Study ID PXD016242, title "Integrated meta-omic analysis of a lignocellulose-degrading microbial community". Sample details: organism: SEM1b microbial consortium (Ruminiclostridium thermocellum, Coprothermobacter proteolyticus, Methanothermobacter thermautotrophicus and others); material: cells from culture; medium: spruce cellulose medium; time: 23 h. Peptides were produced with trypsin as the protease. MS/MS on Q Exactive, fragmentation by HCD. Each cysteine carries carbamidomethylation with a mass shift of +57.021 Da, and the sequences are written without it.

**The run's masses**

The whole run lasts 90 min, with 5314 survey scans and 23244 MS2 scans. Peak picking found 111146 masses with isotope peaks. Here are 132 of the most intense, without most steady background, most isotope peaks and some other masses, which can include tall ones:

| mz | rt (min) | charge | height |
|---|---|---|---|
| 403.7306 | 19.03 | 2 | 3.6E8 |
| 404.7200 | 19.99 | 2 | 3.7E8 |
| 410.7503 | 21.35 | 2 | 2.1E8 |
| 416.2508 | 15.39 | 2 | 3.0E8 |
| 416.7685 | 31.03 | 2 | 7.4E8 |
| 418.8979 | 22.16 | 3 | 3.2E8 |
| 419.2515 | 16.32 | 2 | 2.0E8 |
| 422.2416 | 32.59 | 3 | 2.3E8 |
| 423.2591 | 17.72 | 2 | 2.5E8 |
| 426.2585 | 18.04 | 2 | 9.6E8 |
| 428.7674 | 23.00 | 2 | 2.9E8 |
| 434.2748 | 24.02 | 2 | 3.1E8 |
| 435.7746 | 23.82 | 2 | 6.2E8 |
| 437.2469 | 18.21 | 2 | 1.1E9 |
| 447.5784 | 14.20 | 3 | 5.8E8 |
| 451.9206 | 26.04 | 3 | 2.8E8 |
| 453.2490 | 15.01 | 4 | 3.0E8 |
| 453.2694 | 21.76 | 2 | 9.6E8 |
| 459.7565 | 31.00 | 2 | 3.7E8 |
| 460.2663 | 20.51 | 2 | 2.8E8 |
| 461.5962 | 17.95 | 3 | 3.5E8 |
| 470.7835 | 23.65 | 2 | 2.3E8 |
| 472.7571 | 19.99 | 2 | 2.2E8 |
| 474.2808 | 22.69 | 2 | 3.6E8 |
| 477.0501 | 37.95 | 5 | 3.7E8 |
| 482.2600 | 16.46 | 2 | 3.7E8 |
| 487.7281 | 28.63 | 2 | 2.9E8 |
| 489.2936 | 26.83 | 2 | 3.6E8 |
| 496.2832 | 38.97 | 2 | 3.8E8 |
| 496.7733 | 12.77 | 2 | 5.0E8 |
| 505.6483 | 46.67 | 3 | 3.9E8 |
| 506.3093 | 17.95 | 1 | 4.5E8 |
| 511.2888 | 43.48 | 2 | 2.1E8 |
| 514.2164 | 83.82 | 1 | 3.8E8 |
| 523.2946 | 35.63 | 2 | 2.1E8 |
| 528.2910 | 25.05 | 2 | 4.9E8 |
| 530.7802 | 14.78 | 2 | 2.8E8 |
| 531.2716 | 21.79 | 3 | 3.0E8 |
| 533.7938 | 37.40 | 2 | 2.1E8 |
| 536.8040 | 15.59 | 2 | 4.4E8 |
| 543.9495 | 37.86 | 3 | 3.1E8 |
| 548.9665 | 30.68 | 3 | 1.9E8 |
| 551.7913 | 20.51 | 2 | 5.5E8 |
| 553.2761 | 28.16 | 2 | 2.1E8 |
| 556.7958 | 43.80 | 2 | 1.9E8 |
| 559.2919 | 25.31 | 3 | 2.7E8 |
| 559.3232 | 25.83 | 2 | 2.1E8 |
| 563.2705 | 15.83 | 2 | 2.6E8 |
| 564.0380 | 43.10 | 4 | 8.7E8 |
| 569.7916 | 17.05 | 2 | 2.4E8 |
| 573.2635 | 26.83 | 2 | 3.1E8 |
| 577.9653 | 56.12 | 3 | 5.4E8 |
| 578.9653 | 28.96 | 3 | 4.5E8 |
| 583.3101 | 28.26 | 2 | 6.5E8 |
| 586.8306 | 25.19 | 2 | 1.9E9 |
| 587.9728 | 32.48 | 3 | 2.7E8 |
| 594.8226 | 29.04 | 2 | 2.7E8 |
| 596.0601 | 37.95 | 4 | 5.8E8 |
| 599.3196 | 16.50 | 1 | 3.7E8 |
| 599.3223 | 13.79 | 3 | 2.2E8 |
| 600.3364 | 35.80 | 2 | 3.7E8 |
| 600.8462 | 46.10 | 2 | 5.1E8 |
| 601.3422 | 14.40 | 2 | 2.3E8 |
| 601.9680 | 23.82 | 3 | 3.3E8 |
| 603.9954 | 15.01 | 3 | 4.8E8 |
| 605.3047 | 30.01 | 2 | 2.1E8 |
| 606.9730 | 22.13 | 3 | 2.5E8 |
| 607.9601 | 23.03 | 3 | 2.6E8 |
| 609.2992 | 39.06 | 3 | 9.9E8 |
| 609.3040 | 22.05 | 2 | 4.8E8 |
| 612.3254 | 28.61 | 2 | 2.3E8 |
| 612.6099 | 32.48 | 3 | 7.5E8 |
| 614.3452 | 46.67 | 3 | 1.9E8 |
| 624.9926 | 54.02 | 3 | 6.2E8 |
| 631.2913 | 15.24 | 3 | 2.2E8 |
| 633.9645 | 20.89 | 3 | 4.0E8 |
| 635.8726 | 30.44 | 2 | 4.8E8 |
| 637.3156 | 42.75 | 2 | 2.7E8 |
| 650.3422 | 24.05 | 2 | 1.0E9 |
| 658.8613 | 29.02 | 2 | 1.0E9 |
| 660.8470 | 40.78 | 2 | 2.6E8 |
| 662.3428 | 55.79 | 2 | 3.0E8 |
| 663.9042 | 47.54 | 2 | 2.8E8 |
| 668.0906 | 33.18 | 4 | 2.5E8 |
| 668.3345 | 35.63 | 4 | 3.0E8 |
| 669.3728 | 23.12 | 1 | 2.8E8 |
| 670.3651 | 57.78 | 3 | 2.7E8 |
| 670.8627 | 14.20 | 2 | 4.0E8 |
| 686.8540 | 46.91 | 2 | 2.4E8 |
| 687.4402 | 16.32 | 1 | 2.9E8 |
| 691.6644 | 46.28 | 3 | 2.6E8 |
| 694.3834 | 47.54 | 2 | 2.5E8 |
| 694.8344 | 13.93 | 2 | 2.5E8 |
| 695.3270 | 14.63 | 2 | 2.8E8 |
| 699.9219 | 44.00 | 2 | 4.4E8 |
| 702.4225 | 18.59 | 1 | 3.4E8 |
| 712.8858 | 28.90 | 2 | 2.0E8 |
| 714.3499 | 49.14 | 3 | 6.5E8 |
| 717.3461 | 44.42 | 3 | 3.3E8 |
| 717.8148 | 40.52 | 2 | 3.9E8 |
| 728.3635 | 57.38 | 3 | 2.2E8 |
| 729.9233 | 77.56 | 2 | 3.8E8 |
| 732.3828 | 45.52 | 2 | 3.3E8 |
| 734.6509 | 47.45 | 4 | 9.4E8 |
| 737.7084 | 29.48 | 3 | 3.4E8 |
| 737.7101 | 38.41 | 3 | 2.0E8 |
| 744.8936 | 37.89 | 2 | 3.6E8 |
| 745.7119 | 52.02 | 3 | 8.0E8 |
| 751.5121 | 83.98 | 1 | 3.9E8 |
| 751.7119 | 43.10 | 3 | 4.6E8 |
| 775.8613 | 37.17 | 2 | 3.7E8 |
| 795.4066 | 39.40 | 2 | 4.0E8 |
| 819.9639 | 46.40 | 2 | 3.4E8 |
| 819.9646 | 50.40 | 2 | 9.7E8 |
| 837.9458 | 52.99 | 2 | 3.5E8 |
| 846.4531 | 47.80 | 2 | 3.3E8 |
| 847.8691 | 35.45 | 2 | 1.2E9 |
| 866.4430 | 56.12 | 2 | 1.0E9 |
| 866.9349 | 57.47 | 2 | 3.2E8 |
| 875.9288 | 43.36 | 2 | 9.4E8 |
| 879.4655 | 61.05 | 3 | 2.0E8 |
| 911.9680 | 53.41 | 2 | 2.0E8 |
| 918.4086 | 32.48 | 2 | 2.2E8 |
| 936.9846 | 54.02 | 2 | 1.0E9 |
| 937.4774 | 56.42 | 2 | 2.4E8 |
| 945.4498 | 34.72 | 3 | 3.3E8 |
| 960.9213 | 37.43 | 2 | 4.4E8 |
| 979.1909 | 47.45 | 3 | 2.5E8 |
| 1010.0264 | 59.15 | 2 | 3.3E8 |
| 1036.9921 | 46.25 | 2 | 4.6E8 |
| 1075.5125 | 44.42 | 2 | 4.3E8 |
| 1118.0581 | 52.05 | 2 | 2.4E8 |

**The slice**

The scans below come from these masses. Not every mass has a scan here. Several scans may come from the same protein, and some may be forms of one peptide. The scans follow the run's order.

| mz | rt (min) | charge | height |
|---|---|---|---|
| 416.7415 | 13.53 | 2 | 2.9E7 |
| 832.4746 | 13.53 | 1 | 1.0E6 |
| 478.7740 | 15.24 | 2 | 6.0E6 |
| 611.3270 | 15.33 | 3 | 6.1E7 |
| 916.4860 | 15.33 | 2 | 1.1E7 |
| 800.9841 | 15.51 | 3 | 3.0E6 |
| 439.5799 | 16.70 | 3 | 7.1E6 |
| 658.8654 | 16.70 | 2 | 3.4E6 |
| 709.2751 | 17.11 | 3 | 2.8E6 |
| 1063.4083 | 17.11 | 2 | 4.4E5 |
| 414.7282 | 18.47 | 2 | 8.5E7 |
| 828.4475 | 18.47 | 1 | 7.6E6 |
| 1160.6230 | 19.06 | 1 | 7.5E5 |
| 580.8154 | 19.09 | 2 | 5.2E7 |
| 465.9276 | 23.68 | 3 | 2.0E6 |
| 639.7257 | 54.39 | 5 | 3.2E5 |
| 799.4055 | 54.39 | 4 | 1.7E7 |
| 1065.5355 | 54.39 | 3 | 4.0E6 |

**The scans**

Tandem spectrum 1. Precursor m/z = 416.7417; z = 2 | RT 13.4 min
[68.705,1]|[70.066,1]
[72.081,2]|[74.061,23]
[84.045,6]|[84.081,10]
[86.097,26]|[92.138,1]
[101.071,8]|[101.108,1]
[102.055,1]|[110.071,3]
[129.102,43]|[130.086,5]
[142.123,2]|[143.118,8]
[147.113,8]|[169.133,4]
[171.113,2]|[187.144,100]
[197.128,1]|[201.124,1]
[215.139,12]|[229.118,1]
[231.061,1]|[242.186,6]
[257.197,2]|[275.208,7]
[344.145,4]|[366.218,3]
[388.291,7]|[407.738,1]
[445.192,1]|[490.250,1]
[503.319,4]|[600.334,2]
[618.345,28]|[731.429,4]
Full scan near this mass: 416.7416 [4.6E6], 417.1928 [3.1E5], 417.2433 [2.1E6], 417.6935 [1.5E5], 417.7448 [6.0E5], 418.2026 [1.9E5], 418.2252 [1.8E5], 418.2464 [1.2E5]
Top hit: TLDDLKK, very strong
Protein: Phenylacetate-coenzyme A ligase (Cthe_0615, A3DD21, Acetivibrio thermocellus)
Assignments:
74.061 a1
84.081 immonium K-17
86.097 immonium L/I
101.108 immonium K
129.102 y1-18
130.086 y1-17
147.113 y1
187.144 a2
197.128 b2-18
201.124 int. LD-28
215.139 b2
229.118 int. LD
231.061 int. DD
242.186 int. LK
257.197 y2-18
275.208 y2
344.145 int. LDD
366.218 y6^2
388.291 y3
407.738 p-18^2
445.192 b4
503.319 y4
600.334 y5-18
618.345 y5
731.429 y6

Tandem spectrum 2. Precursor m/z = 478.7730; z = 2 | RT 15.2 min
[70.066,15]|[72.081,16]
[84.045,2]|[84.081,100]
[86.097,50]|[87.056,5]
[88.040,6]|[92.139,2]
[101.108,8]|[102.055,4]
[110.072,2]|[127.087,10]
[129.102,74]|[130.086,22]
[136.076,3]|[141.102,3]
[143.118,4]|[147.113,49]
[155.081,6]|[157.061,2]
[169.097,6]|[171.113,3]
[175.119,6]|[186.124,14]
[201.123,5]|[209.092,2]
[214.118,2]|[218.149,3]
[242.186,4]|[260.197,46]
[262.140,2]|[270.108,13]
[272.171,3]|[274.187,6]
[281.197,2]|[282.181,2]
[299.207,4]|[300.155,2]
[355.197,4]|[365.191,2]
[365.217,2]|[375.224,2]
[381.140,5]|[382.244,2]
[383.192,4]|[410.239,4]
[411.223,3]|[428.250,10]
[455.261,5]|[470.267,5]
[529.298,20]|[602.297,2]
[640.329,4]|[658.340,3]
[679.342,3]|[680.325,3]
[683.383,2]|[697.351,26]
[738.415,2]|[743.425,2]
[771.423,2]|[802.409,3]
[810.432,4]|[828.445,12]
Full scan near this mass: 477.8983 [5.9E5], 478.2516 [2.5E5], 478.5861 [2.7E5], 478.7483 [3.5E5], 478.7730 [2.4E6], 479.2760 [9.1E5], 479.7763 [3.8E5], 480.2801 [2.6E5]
Top hit: KGIEPGDIK, very strong
Protein: Phenylacetate-coenzyme A ligase (Cthe_0615, A3DD21, Acetivibrio thermocellus)
Assignments:
70.066 immonium P
84.045 immonium E-18
84.081 immonium K-17
86.097 immonium L/I
88.040 immonium D
101.108 a1
102.055 immonium E
127.087 int. PG-28
129.102 y1-18
130.086 y1-17
143.118 int. GI-28
147.113 y1
155.081 int. PG
169.097 b2-17
171.113 int. GI
186.124 b2
242.186 y2-18
260.197 y2
270.108 int. PGD
281.197 b3-18
282.181 b3-17
299.207 b3
300.155 int. GIE
375.224 y3
383.192 int. PGDI
410.239 b4-18
411.223 b4-17
428.250 b4
529.298 y5
640.329 y6-18
658.340 y6
679.342 b7-18
680.325 b7-17
697.351 b7
771.423 y7
810.432 b8
828.445 y8

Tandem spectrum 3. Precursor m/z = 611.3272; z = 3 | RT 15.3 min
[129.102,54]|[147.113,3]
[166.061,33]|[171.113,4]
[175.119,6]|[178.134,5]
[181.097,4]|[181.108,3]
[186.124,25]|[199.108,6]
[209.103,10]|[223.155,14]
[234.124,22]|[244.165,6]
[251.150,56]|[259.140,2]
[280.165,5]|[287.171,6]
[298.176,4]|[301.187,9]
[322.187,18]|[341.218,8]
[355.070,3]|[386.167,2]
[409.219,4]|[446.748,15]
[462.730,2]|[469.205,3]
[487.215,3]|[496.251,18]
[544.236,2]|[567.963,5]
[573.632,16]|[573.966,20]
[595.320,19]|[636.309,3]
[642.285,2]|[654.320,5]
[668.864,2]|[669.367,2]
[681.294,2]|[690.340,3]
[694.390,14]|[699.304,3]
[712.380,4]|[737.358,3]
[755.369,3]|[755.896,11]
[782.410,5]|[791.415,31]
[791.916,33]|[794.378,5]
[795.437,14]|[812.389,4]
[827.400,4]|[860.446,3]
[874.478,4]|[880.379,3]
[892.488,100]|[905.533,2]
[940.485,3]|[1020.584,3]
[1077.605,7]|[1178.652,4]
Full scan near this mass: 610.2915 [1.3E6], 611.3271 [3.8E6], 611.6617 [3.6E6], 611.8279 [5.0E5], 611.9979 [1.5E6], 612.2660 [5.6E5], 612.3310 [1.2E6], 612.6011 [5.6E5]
Top hit: IHASSGTTGKPTVVGYTR, very strong
Protein: Phenylacetate-coenzyme A ligase (Cthe_0615, A3DD21, Acetivibrio thermocellus)
Assignments:
171.113 int. PT-28
175.119 y1
181.097 int. PT-18
181.108 int. HA-28
186.124 int. GK
199.108 int. PT
209.103 int. HA
223.155 a2
251.150 b2
259.140 y2-17
280.165 int. PTV-18
287.171 int. TGK
298.176 int. PTV
322.187 b3
409.219 b4
446.748 y8^2
496.251 b5
573.632 y17^3
573.966 y17^3 isotope
595.320 y5
636.309 b7-18
654.320 b7
668.864 b14^2
669.367 b14^2 isotope
694.390 y6
712.380 y14^2
737.358 b8-18
755.369 b8
755.896 y15^2
782.410 y16-18^2
791.415 y16^2
791.916 y16^2 isotope
794.378 b9-18
795.437 y7
812.389 b9
874.478 y8-18
892.488 y8
940.485 b10
1020.584 y9
1077.605 y10
1178.652 y11

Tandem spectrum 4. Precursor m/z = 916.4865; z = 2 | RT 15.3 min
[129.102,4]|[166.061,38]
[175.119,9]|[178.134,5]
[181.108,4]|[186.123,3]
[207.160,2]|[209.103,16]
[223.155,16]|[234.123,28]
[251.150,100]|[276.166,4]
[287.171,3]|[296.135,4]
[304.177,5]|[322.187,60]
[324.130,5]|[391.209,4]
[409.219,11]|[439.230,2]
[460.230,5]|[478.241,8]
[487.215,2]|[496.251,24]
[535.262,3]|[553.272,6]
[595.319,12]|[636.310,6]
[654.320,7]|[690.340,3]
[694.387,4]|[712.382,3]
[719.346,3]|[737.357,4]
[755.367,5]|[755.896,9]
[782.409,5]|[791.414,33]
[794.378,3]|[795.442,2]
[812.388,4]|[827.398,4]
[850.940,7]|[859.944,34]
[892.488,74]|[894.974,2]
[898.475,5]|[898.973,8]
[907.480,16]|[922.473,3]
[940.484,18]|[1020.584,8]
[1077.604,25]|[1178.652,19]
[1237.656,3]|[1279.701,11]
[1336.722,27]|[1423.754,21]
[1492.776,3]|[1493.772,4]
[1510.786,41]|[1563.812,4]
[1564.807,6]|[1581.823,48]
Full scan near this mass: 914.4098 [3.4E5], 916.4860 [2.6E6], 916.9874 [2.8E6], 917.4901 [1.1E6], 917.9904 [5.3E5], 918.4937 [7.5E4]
The same neutral mass as scan 3, in a different charge state and at about the same time. The peaks in common include scan 3's y7, y8, y9, y10, y11, y14^2, y15^2 and y16^2.
Top hit: IHASSGTTGKPTVVGYTR, very strong
Protein: Phenylacetate-coenzyme A ligase (Cthe_0615, A3DD21, Acetivibrio thermocellus)
Assignments:
175.119 y1
181.108 int. HA-28
186.123 int. GK
209.103 int. HA
223.155 a2
251.150 b2
276.166 y2
287.171 int. TGK
296.135 int. HAS
304.177 b3-18
322.187 b3
391.209 b4-18
409.219 b4
439.230 y3
478.241 b5-18
496.251 b5
535.262 b6-18
553.272 b6
595.319 y5
636.310 b7-18
654.320 b7
694.387 y6
712.382 y14^2
737.357 b8-18
755.367 b8
755.896 y15^2
782.409 y16-18^2
791.414 y16^2
794.378 b9-18
795.442 y7
812.388 b9
850.940 y17-18^2
859.944 y17^2
892.488 y8
907.480 p-18^2
922.473 b10-18
940.484 b10
1020.584 y9
1077.604 y10
1178.652 y11
1237.656 b13
1279.701 y12
1336.722 b14
1423.754 y14
1492.776 y15-18
1493.772 y15-17
1510.786 y15
1563.812 y16-18
1564.807 y16-17
1581.823 y16

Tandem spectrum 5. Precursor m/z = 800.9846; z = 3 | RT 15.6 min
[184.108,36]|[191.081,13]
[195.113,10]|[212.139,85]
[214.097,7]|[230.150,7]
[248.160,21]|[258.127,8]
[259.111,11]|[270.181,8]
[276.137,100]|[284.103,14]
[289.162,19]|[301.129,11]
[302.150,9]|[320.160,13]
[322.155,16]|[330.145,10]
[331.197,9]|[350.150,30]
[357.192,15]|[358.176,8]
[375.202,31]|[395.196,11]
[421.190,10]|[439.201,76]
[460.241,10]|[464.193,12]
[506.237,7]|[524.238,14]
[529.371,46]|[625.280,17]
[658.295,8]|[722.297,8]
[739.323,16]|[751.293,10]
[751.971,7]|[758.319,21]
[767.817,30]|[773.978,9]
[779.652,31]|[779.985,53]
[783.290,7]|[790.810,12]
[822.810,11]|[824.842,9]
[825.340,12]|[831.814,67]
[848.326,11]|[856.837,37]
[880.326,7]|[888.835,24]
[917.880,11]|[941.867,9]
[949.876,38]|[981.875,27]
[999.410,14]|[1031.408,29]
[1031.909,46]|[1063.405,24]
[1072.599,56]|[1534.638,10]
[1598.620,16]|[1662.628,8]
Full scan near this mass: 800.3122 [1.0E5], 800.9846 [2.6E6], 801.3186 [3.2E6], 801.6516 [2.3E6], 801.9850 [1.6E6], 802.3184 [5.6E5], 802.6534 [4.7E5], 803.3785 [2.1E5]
Top hit: M[Oxidation]KYWNPSCECM[Dioxidation]SRDEMTK, very weak; or M[Oxidation]KYWNPSCECMSRDEM[Dioxidation]TK, very weak
Protein: Phenylacetate-coenzyme A ligase (Cthe_0615, A3DD21, Acetivibrio thermocellus), if the peptide is right
Assignments for the first candidate:
212.139 b2-64
230.150 y2-18
248.160 y2
258.127 b2-18
259.111 b2-17
276.137 b2
375.202 b3-64
421.190 b3-18
439.201 b3
464.193 int. YWN
625.280 b4
722.297 b5-17
739.323 b5
751.971 y17^3
779.652 p-64^3
779.985 p-64^3 isotope
783.290 y12^2
822.810 y13-18^2
831.814 y13^2
880.326 y14-17^2
888.835 y14^2
981.875 y15^2
1063.405 y16^2
1662.628 y13

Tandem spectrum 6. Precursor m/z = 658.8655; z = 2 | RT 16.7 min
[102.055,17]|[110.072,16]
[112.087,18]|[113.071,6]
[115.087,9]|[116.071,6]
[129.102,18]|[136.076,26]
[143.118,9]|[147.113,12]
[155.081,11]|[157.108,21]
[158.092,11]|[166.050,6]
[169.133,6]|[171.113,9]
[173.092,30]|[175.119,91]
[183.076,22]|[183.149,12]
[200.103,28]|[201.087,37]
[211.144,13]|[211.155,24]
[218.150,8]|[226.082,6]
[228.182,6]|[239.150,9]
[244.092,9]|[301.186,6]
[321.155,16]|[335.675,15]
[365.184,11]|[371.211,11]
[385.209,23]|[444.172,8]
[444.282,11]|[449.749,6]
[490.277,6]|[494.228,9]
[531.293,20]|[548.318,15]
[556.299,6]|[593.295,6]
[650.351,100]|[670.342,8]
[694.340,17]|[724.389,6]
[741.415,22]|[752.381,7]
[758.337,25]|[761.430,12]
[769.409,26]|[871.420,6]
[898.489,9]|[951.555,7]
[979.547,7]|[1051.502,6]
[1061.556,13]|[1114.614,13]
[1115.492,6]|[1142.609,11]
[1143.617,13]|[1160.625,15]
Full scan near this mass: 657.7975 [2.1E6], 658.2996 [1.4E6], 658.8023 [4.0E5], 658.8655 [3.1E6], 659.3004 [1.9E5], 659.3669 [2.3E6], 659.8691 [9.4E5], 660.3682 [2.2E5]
Top hit: RVYHNVPLYR, very strong
Protein: Phenylacetate-coenzyme A ligase (Cthe_0615, A3DD21, Acetivibrio thermocellus)
Assignments:
110.072 immonium H
112.087 immonium R-17
136.076 immonium Y
157.108 y1-18
158.092 y1-17
175.119 y1
183.149 int. PL-28
211.144 int. PL
228.182 a2
239.150 b2-17
321.155 y2-17
335.675 b5^2
385.209 b6^2
449.749 y7^2
490.277 b8^2
531.293 y4-17
548.318 y4
556.299 b4
650.351 p-17^2
670.342 b5
741.415 a6
752.381 b6-17
761.430 y6
769.409 b6
898.489 y7
951.555 a8
979.547 b8
1061.556 y8
1114.614 a9
1142.609 b9
1143.617 b9 isotope
1160.625 y9

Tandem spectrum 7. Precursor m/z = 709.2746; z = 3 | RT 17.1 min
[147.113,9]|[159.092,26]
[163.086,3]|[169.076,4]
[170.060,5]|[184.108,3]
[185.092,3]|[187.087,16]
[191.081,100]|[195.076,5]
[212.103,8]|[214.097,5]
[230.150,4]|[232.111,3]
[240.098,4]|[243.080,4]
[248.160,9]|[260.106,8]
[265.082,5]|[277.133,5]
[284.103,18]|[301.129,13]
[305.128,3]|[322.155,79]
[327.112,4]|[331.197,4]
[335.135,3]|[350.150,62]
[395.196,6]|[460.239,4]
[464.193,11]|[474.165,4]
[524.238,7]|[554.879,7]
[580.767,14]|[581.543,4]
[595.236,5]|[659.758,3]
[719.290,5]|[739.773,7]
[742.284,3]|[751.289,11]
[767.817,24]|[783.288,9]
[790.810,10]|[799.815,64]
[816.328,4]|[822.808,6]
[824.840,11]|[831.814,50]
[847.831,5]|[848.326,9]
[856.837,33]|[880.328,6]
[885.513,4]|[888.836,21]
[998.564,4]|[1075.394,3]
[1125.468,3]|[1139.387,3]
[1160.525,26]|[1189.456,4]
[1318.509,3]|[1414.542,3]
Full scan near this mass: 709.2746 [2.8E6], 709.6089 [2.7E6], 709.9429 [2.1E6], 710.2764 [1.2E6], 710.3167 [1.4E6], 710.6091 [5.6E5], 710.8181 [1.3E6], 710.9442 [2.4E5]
Top hit: YWNPSCECM[Oxidation]SRDEM[Oxidation]TK, very strong
Protein: Phenylacetate-coenzyme A ligase (Cthe_0615, A3DD21, Acetivibrio thermocellus)
Assignments:
147.113 y1
159.092 immonium W
184.108 int. NP-28
185.092 int. PS
212.103 int. NP
230.150 y2-18
248.160 y2
301.129 int. WN
322.155 a2
331.197 y3-64
350.150 b2
395.196 y3
460.239 y4-64
464.193 b3
474.165 int. PSCE
524.238 y4
554.879 y13^3
595.236 y9^2
659.758 y10^2
739.773 y11^2
751.289 y12-64^2
783.288 y12^2
799.815 y13-64^2
822.808 y13-18^2
831.814 y13^2
856.837 y14-64^2
880.328 y14-17^2
888.836 y14^2
1125.468 y9-64
1189.456 y9
1318.509 y10
1414.542 y11-64

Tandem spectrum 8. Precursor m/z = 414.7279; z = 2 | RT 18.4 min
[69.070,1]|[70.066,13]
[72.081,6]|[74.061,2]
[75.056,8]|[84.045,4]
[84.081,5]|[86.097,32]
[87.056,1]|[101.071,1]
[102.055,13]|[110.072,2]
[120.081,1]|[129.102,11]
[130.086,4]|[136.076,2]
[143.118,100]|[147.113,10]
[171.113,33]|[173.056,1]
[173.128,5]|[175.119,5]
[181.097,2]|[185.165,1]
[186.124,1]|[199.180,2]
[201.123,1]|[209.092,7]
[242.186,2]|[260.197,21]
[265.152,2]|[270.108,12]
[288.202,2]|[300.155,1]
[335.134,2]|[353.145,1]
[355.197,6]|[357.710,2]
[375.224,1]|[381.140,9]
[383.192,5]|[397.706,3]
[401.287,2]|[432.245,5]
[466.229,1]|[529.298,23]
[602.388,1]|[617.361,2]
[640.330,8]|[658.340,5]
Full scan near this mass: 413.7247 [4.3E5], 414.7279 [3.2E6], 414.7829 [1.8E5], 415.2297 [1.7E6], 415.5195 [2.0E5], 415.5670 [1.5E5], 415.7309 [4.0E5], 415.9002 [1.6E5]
Against scan 2, this peptide measures about 128.09 Da lighter. Shared peaks include that scan's y1, y2, y3, y5 and y6. Moved by the same mass: scan 2's b3 to 171.113 (b2 here), b4 to 300.155 (b3 here).
Top hit: GIEPGDIK, very strong
Protein: Phenylacetate-coenzyme A ligase (Cthe_0615, A3DD21, Acetivibrio thermocellus)
Assignments:
70.066 immonium P
84.045 immonium E-18
84.081 immonium K-17
86.097 immonium L/I
102.055 immonium E
129.102 y1-18
130.086 y1-17
143.118 a2
147.113 y1
171.113 b2
173.056 int. GD
242.186 y2-18
260.197 y2
265.152 y5^2
270.108 int. PGD
300.155 b3
375.224 y3
383.192 int. PGDI
432.245 y4
529.298 y5
640.330 y6-18
658.340 y6

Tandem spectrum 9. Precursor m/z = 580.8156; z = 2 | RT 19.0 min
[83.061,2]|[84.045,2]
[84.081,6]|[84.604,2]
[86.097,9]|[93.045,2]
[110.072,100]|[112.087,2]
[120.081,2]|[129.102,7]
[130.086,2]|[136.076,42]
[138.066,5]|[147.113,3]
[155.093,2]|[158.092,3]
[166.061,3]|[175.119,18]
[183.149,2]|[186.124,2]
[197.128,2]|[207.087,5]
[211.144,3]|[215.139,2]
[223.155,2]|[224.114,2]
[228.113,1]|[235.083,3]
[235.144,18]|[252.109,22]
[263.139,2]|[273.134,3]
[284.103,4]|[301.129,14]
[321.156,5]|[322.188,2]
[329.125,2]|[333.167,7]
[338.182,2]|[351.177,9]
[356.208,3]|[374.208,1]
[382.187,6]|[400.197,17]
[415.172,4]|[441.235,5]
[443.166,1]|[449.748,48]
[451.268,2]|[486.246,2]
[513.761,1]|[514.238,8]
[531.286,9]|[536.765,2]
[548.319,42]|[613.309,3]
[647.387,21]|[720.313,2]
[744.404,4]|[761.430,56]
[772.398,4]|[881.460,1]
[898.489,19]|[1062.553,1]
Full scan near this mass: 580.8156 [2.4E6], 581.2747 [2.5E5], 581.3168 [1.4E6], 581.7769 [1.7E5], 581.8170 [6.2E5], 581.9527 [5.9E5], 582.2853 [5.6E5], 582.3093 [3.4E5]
Compared with scan 6, this peptide measures about 156.10 Da lighter. Recurring here: scan 6's y1, y4, y6, y7 and y7^2. Shifted by that mass: that scan's b4 to 400.197 (b3 here), b5 to 514.238 (b4 here), b6 to 613.309 (b5 here).
Top hit: VYHNVPLYR, very strong
Protein: Phenylacetate-coenzyme A ligase (Cthe_0615, A3DD21, Acetivibrio thermocellus)
Assignments:
86.097 immonium L/I
110.072 immonium H
112.087 immonium R-17
136.076 immonium Y
158.092 y1-17
175.119 y1
183.149 int. PL-28
197.128 int. VP
211.144 int. PL
224.114 int. HN-28
235.144 a2
252.109 int. HN
263.139 b2
273.134 int. YH-28
301.129 int. YH
321.156 y2-17
338.182 y2
351.177 int. HNV
374.208 int. PLY
382.187 b3-18
400.197 b3
415.172 int. YHN
441.235 y7-17^2
449.748 y7^2
451.268 y3
486.246 a4
514.238 b4
548.319 y4
613.309 b5
647.387 y5
744.404 y6-17
761.430 y6
881.460 y7-17
898.489 y7

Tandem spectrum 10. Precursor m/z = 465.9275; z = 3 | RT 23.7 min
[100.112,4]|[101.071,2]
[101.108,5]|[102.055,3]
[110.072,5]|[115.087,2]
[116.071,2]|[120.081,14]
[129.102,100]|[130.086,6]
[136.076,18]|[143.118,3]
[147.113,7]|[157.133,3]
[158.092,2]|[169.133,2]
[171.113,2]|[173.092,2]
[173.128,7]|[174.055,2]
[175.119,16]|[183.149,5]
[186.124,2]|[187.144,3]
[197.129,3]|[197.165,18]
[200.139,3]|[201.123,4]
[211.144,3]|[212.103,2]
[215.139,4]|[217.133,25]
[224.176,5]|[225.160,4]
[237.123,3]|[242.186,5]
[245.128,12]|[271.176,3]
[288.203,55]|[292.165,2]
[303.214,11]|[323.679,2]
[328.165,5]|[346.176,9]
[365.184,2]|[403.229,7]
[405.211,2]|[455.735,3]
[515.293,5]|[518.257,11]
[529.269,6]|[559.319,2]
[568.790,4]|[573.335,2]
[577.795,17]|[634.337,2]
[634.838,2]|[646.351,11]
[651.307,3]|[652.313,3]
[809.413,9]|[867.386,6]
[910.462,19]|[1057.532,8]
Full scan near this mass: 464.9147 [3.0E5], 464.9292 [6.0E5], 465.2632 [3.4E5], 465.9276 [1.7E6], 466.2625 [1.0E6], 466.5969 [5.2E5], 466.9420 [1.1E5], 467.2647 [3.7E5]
Top hit: KLPFTYKDDLR, very strong
Protein: Phenylacetate-coenzyme A ligase (Cthe_0615, A3DD21, Acetivibrio thermocellus)
Assignments:
101.108 a1
120.081 immonium F
136.076 immonium Y
158.092 y1-17
175.119 y1
183.149 int. LP-28
211.144 int. LP
217.133 int. PF-28
224.176 b2-18
225.160 b2-17
242.186 b2
245.128 int. PF
271.176 y2-17
288.203 y2
292.165 int. YK
323.679 y5^2
328.165 int. PFT-18
346.176 int. PFT
403.229 y3
405.211 y6^2
455.735 y7^2
518.257 y4
529.269 y8^2
568.790 y9-18^2
577.795 y9^2
634.337 y10^2
634.838 y10^2 isotope
646.351 y5
809.413 y6
910.462 y7
1057.532 y8

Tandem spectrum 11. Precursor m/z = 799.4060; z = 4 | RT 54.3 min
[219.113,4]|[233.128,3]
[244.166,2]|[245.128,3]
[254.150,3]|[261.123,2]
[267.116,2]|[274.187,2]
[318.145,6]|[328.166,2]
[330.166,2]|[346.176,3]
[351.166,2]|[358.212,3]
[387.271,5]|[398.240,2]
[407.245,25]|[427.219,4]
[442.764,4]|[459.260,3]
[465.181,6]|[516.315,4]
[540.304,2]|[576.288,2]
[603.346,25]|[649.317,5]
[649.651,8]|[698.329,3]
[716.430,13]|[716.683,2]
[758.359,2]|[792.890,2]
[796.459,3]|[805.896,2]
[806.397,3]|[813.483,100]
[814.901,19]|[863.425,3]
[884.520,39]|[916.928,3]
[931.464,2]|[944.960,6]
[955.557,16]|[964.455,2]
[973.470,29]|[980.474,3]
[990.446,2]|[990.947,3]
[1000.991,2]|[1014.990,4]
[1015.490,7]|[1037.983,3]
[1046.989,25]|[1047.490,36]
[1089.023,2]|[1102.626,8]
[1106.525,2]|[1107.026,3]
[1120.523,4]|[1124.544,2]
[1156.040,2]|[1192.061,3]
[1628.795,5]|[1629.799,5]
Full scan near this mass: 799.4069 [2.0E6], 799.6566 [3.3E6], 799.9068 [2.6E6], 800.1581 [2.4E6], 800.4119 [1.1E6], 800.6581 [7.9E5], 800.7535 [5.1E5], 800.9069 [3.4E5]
Top hit: LPFTYKDDLRDTYPYGM[Oxidation]FAAPLSEIVR, very strong
Protein: Phenylacetate-coenzyme A ligase (Cthe_0615, A3DD21, Acetivibrio thermocellus)
Assignments:
219.113 int. FA
233.128 int. YP-28
245.128 int. PF
261.123 int. YP
274.187 y2
318.145 int. PYG
328.166 int. PFT-18
330.166 int. LSE
346.176 int. PFT
358.212 b3
387.271 y3
398.240 y7-18^2
407.245 y7^2
427.219 int. PLSE
442.764 y8^2
459.260 b4
465.181 int. PYGM[Oxidation]
516.315 y4
540.304 int. PLSEI
603.346 y5
649.317 b16^3
649.651 b16^3 isotope
698.329 b17^3
716.430 y6
796.459 y7-17
805.896 b13-18^2
806.397 b13-18^2 isotope
813.483 y7
814.901 b13^2
863.425 b14^2
884.520 y8
944.960 b15^2
955.557 y9
973.470 b16^2
980.474 b8
1037.983 b17-18^2
1046.989 b17^2
1047.490 b17^2 isotope
1102.626 y10
1120.523 b18^2
1156.040 b19^2
1628.795 b13
1629.799 b13 isotope

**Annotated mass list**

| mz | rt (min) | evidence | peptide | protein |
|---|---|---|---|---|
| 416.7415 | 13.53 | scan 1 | TLDDLKK | Phenylacetate-coenzyme A ligase (A3DD21) |
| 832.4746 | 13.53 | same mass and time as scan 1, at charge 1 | TLDDLKK | Phenylacetate-coenzyme A ligase (A3DD21) |
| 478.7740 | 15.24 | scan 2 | KGIEPGDIK | Phenylacetate-coenzyme A ligase (A3DD21) |
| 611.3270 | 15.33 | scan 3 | IHASSGTTGKPTVVGYTR | Phenylacetate-coenzyme A ligase (A3DD21) |
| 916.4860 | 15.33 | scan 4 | IHASSGTTGKPTVVGYTR | Phenylacetate-coenzyme A ligase (A3DD21) |
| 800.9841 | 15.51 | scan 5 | M[Oxidation]KYWNPSCECM[Dioxidation]SRDEMTK (only a guess) | Phenylacetate-coenzyme A ligase (A3DD21), if the peptide is right |
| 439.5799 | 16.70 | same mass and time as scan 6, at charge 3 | RVYHNVPLYR | Phenylacetate-coenzyme A ligase (A3DD21) |
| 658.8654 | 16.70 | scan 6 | RVYHNVPLYR | Phenylacetate-coenzyme A ligase (A3DD21) |
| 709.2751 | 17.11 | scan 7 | YWNPSCECM[Oxidation]SRDEM[Oxidation]TK | Phenylacetate-coenzyme A ligase (A3DD21) |
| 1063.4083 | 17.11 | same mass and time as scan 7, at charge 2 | YWNPSCECM[Oxidation]SRDEM[Oxidation]TK | Phenylacetate-coenzyme A ligase (A3DD21) |
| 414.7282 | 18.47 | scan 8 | GIEPGDIK | Phenylacetate-coenzyme A ligase (A3DD21) |
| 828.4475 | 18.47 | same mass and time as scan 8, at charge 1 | GIEPGDIK | Phenylacetate-coenzyme A ligase (A3DD21) |
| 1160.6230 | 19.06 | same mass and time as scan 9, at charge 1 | VYHNVPLYR | Phenylacetate-coenzyme A ligase (A3DD21) |
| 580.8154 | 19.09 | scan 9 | VYHNVPLYR | Phenylacetate-coenzyme A ligase (A3DD21) |
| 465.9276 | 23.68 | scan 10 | KLPFTYKDDLR | Phenylacetate-coenzyme A ligase (A3DD21) |
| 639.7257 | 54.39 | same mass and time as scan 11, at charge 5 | LPFTYKDDLRDTYPYGM[Oxidation]FAAPLSEIVR | Phenylacetate-coenzyme A ligase (A3DD21) |
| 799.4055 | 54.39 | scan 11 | LPFTYKDDLRDTYPYGM[Oxidation]FAAPLSEIVR | Phenylacetate-coenzyme A ligase (A3DD21) |
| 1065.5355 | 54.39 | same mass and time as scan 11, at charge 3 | LPFTYKDDLRDTYPYGM[Oxidation]FAAPLSEIVR | Phenylacetate-coenzyme A ligase (A3DD21) |

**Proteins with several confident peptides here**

- Scans 1, 2, 3, 4, 6, 7, 8, 9, 10 and 11: 9 peptides of Phenylacetate-coenzyme A ligase (Cthe_0615, A3DD21, Acetivibrio thermocellus). These scans cover residues 3-18, 30-39 and 45-105 of its 433 residues. Scan 5 may belong here too.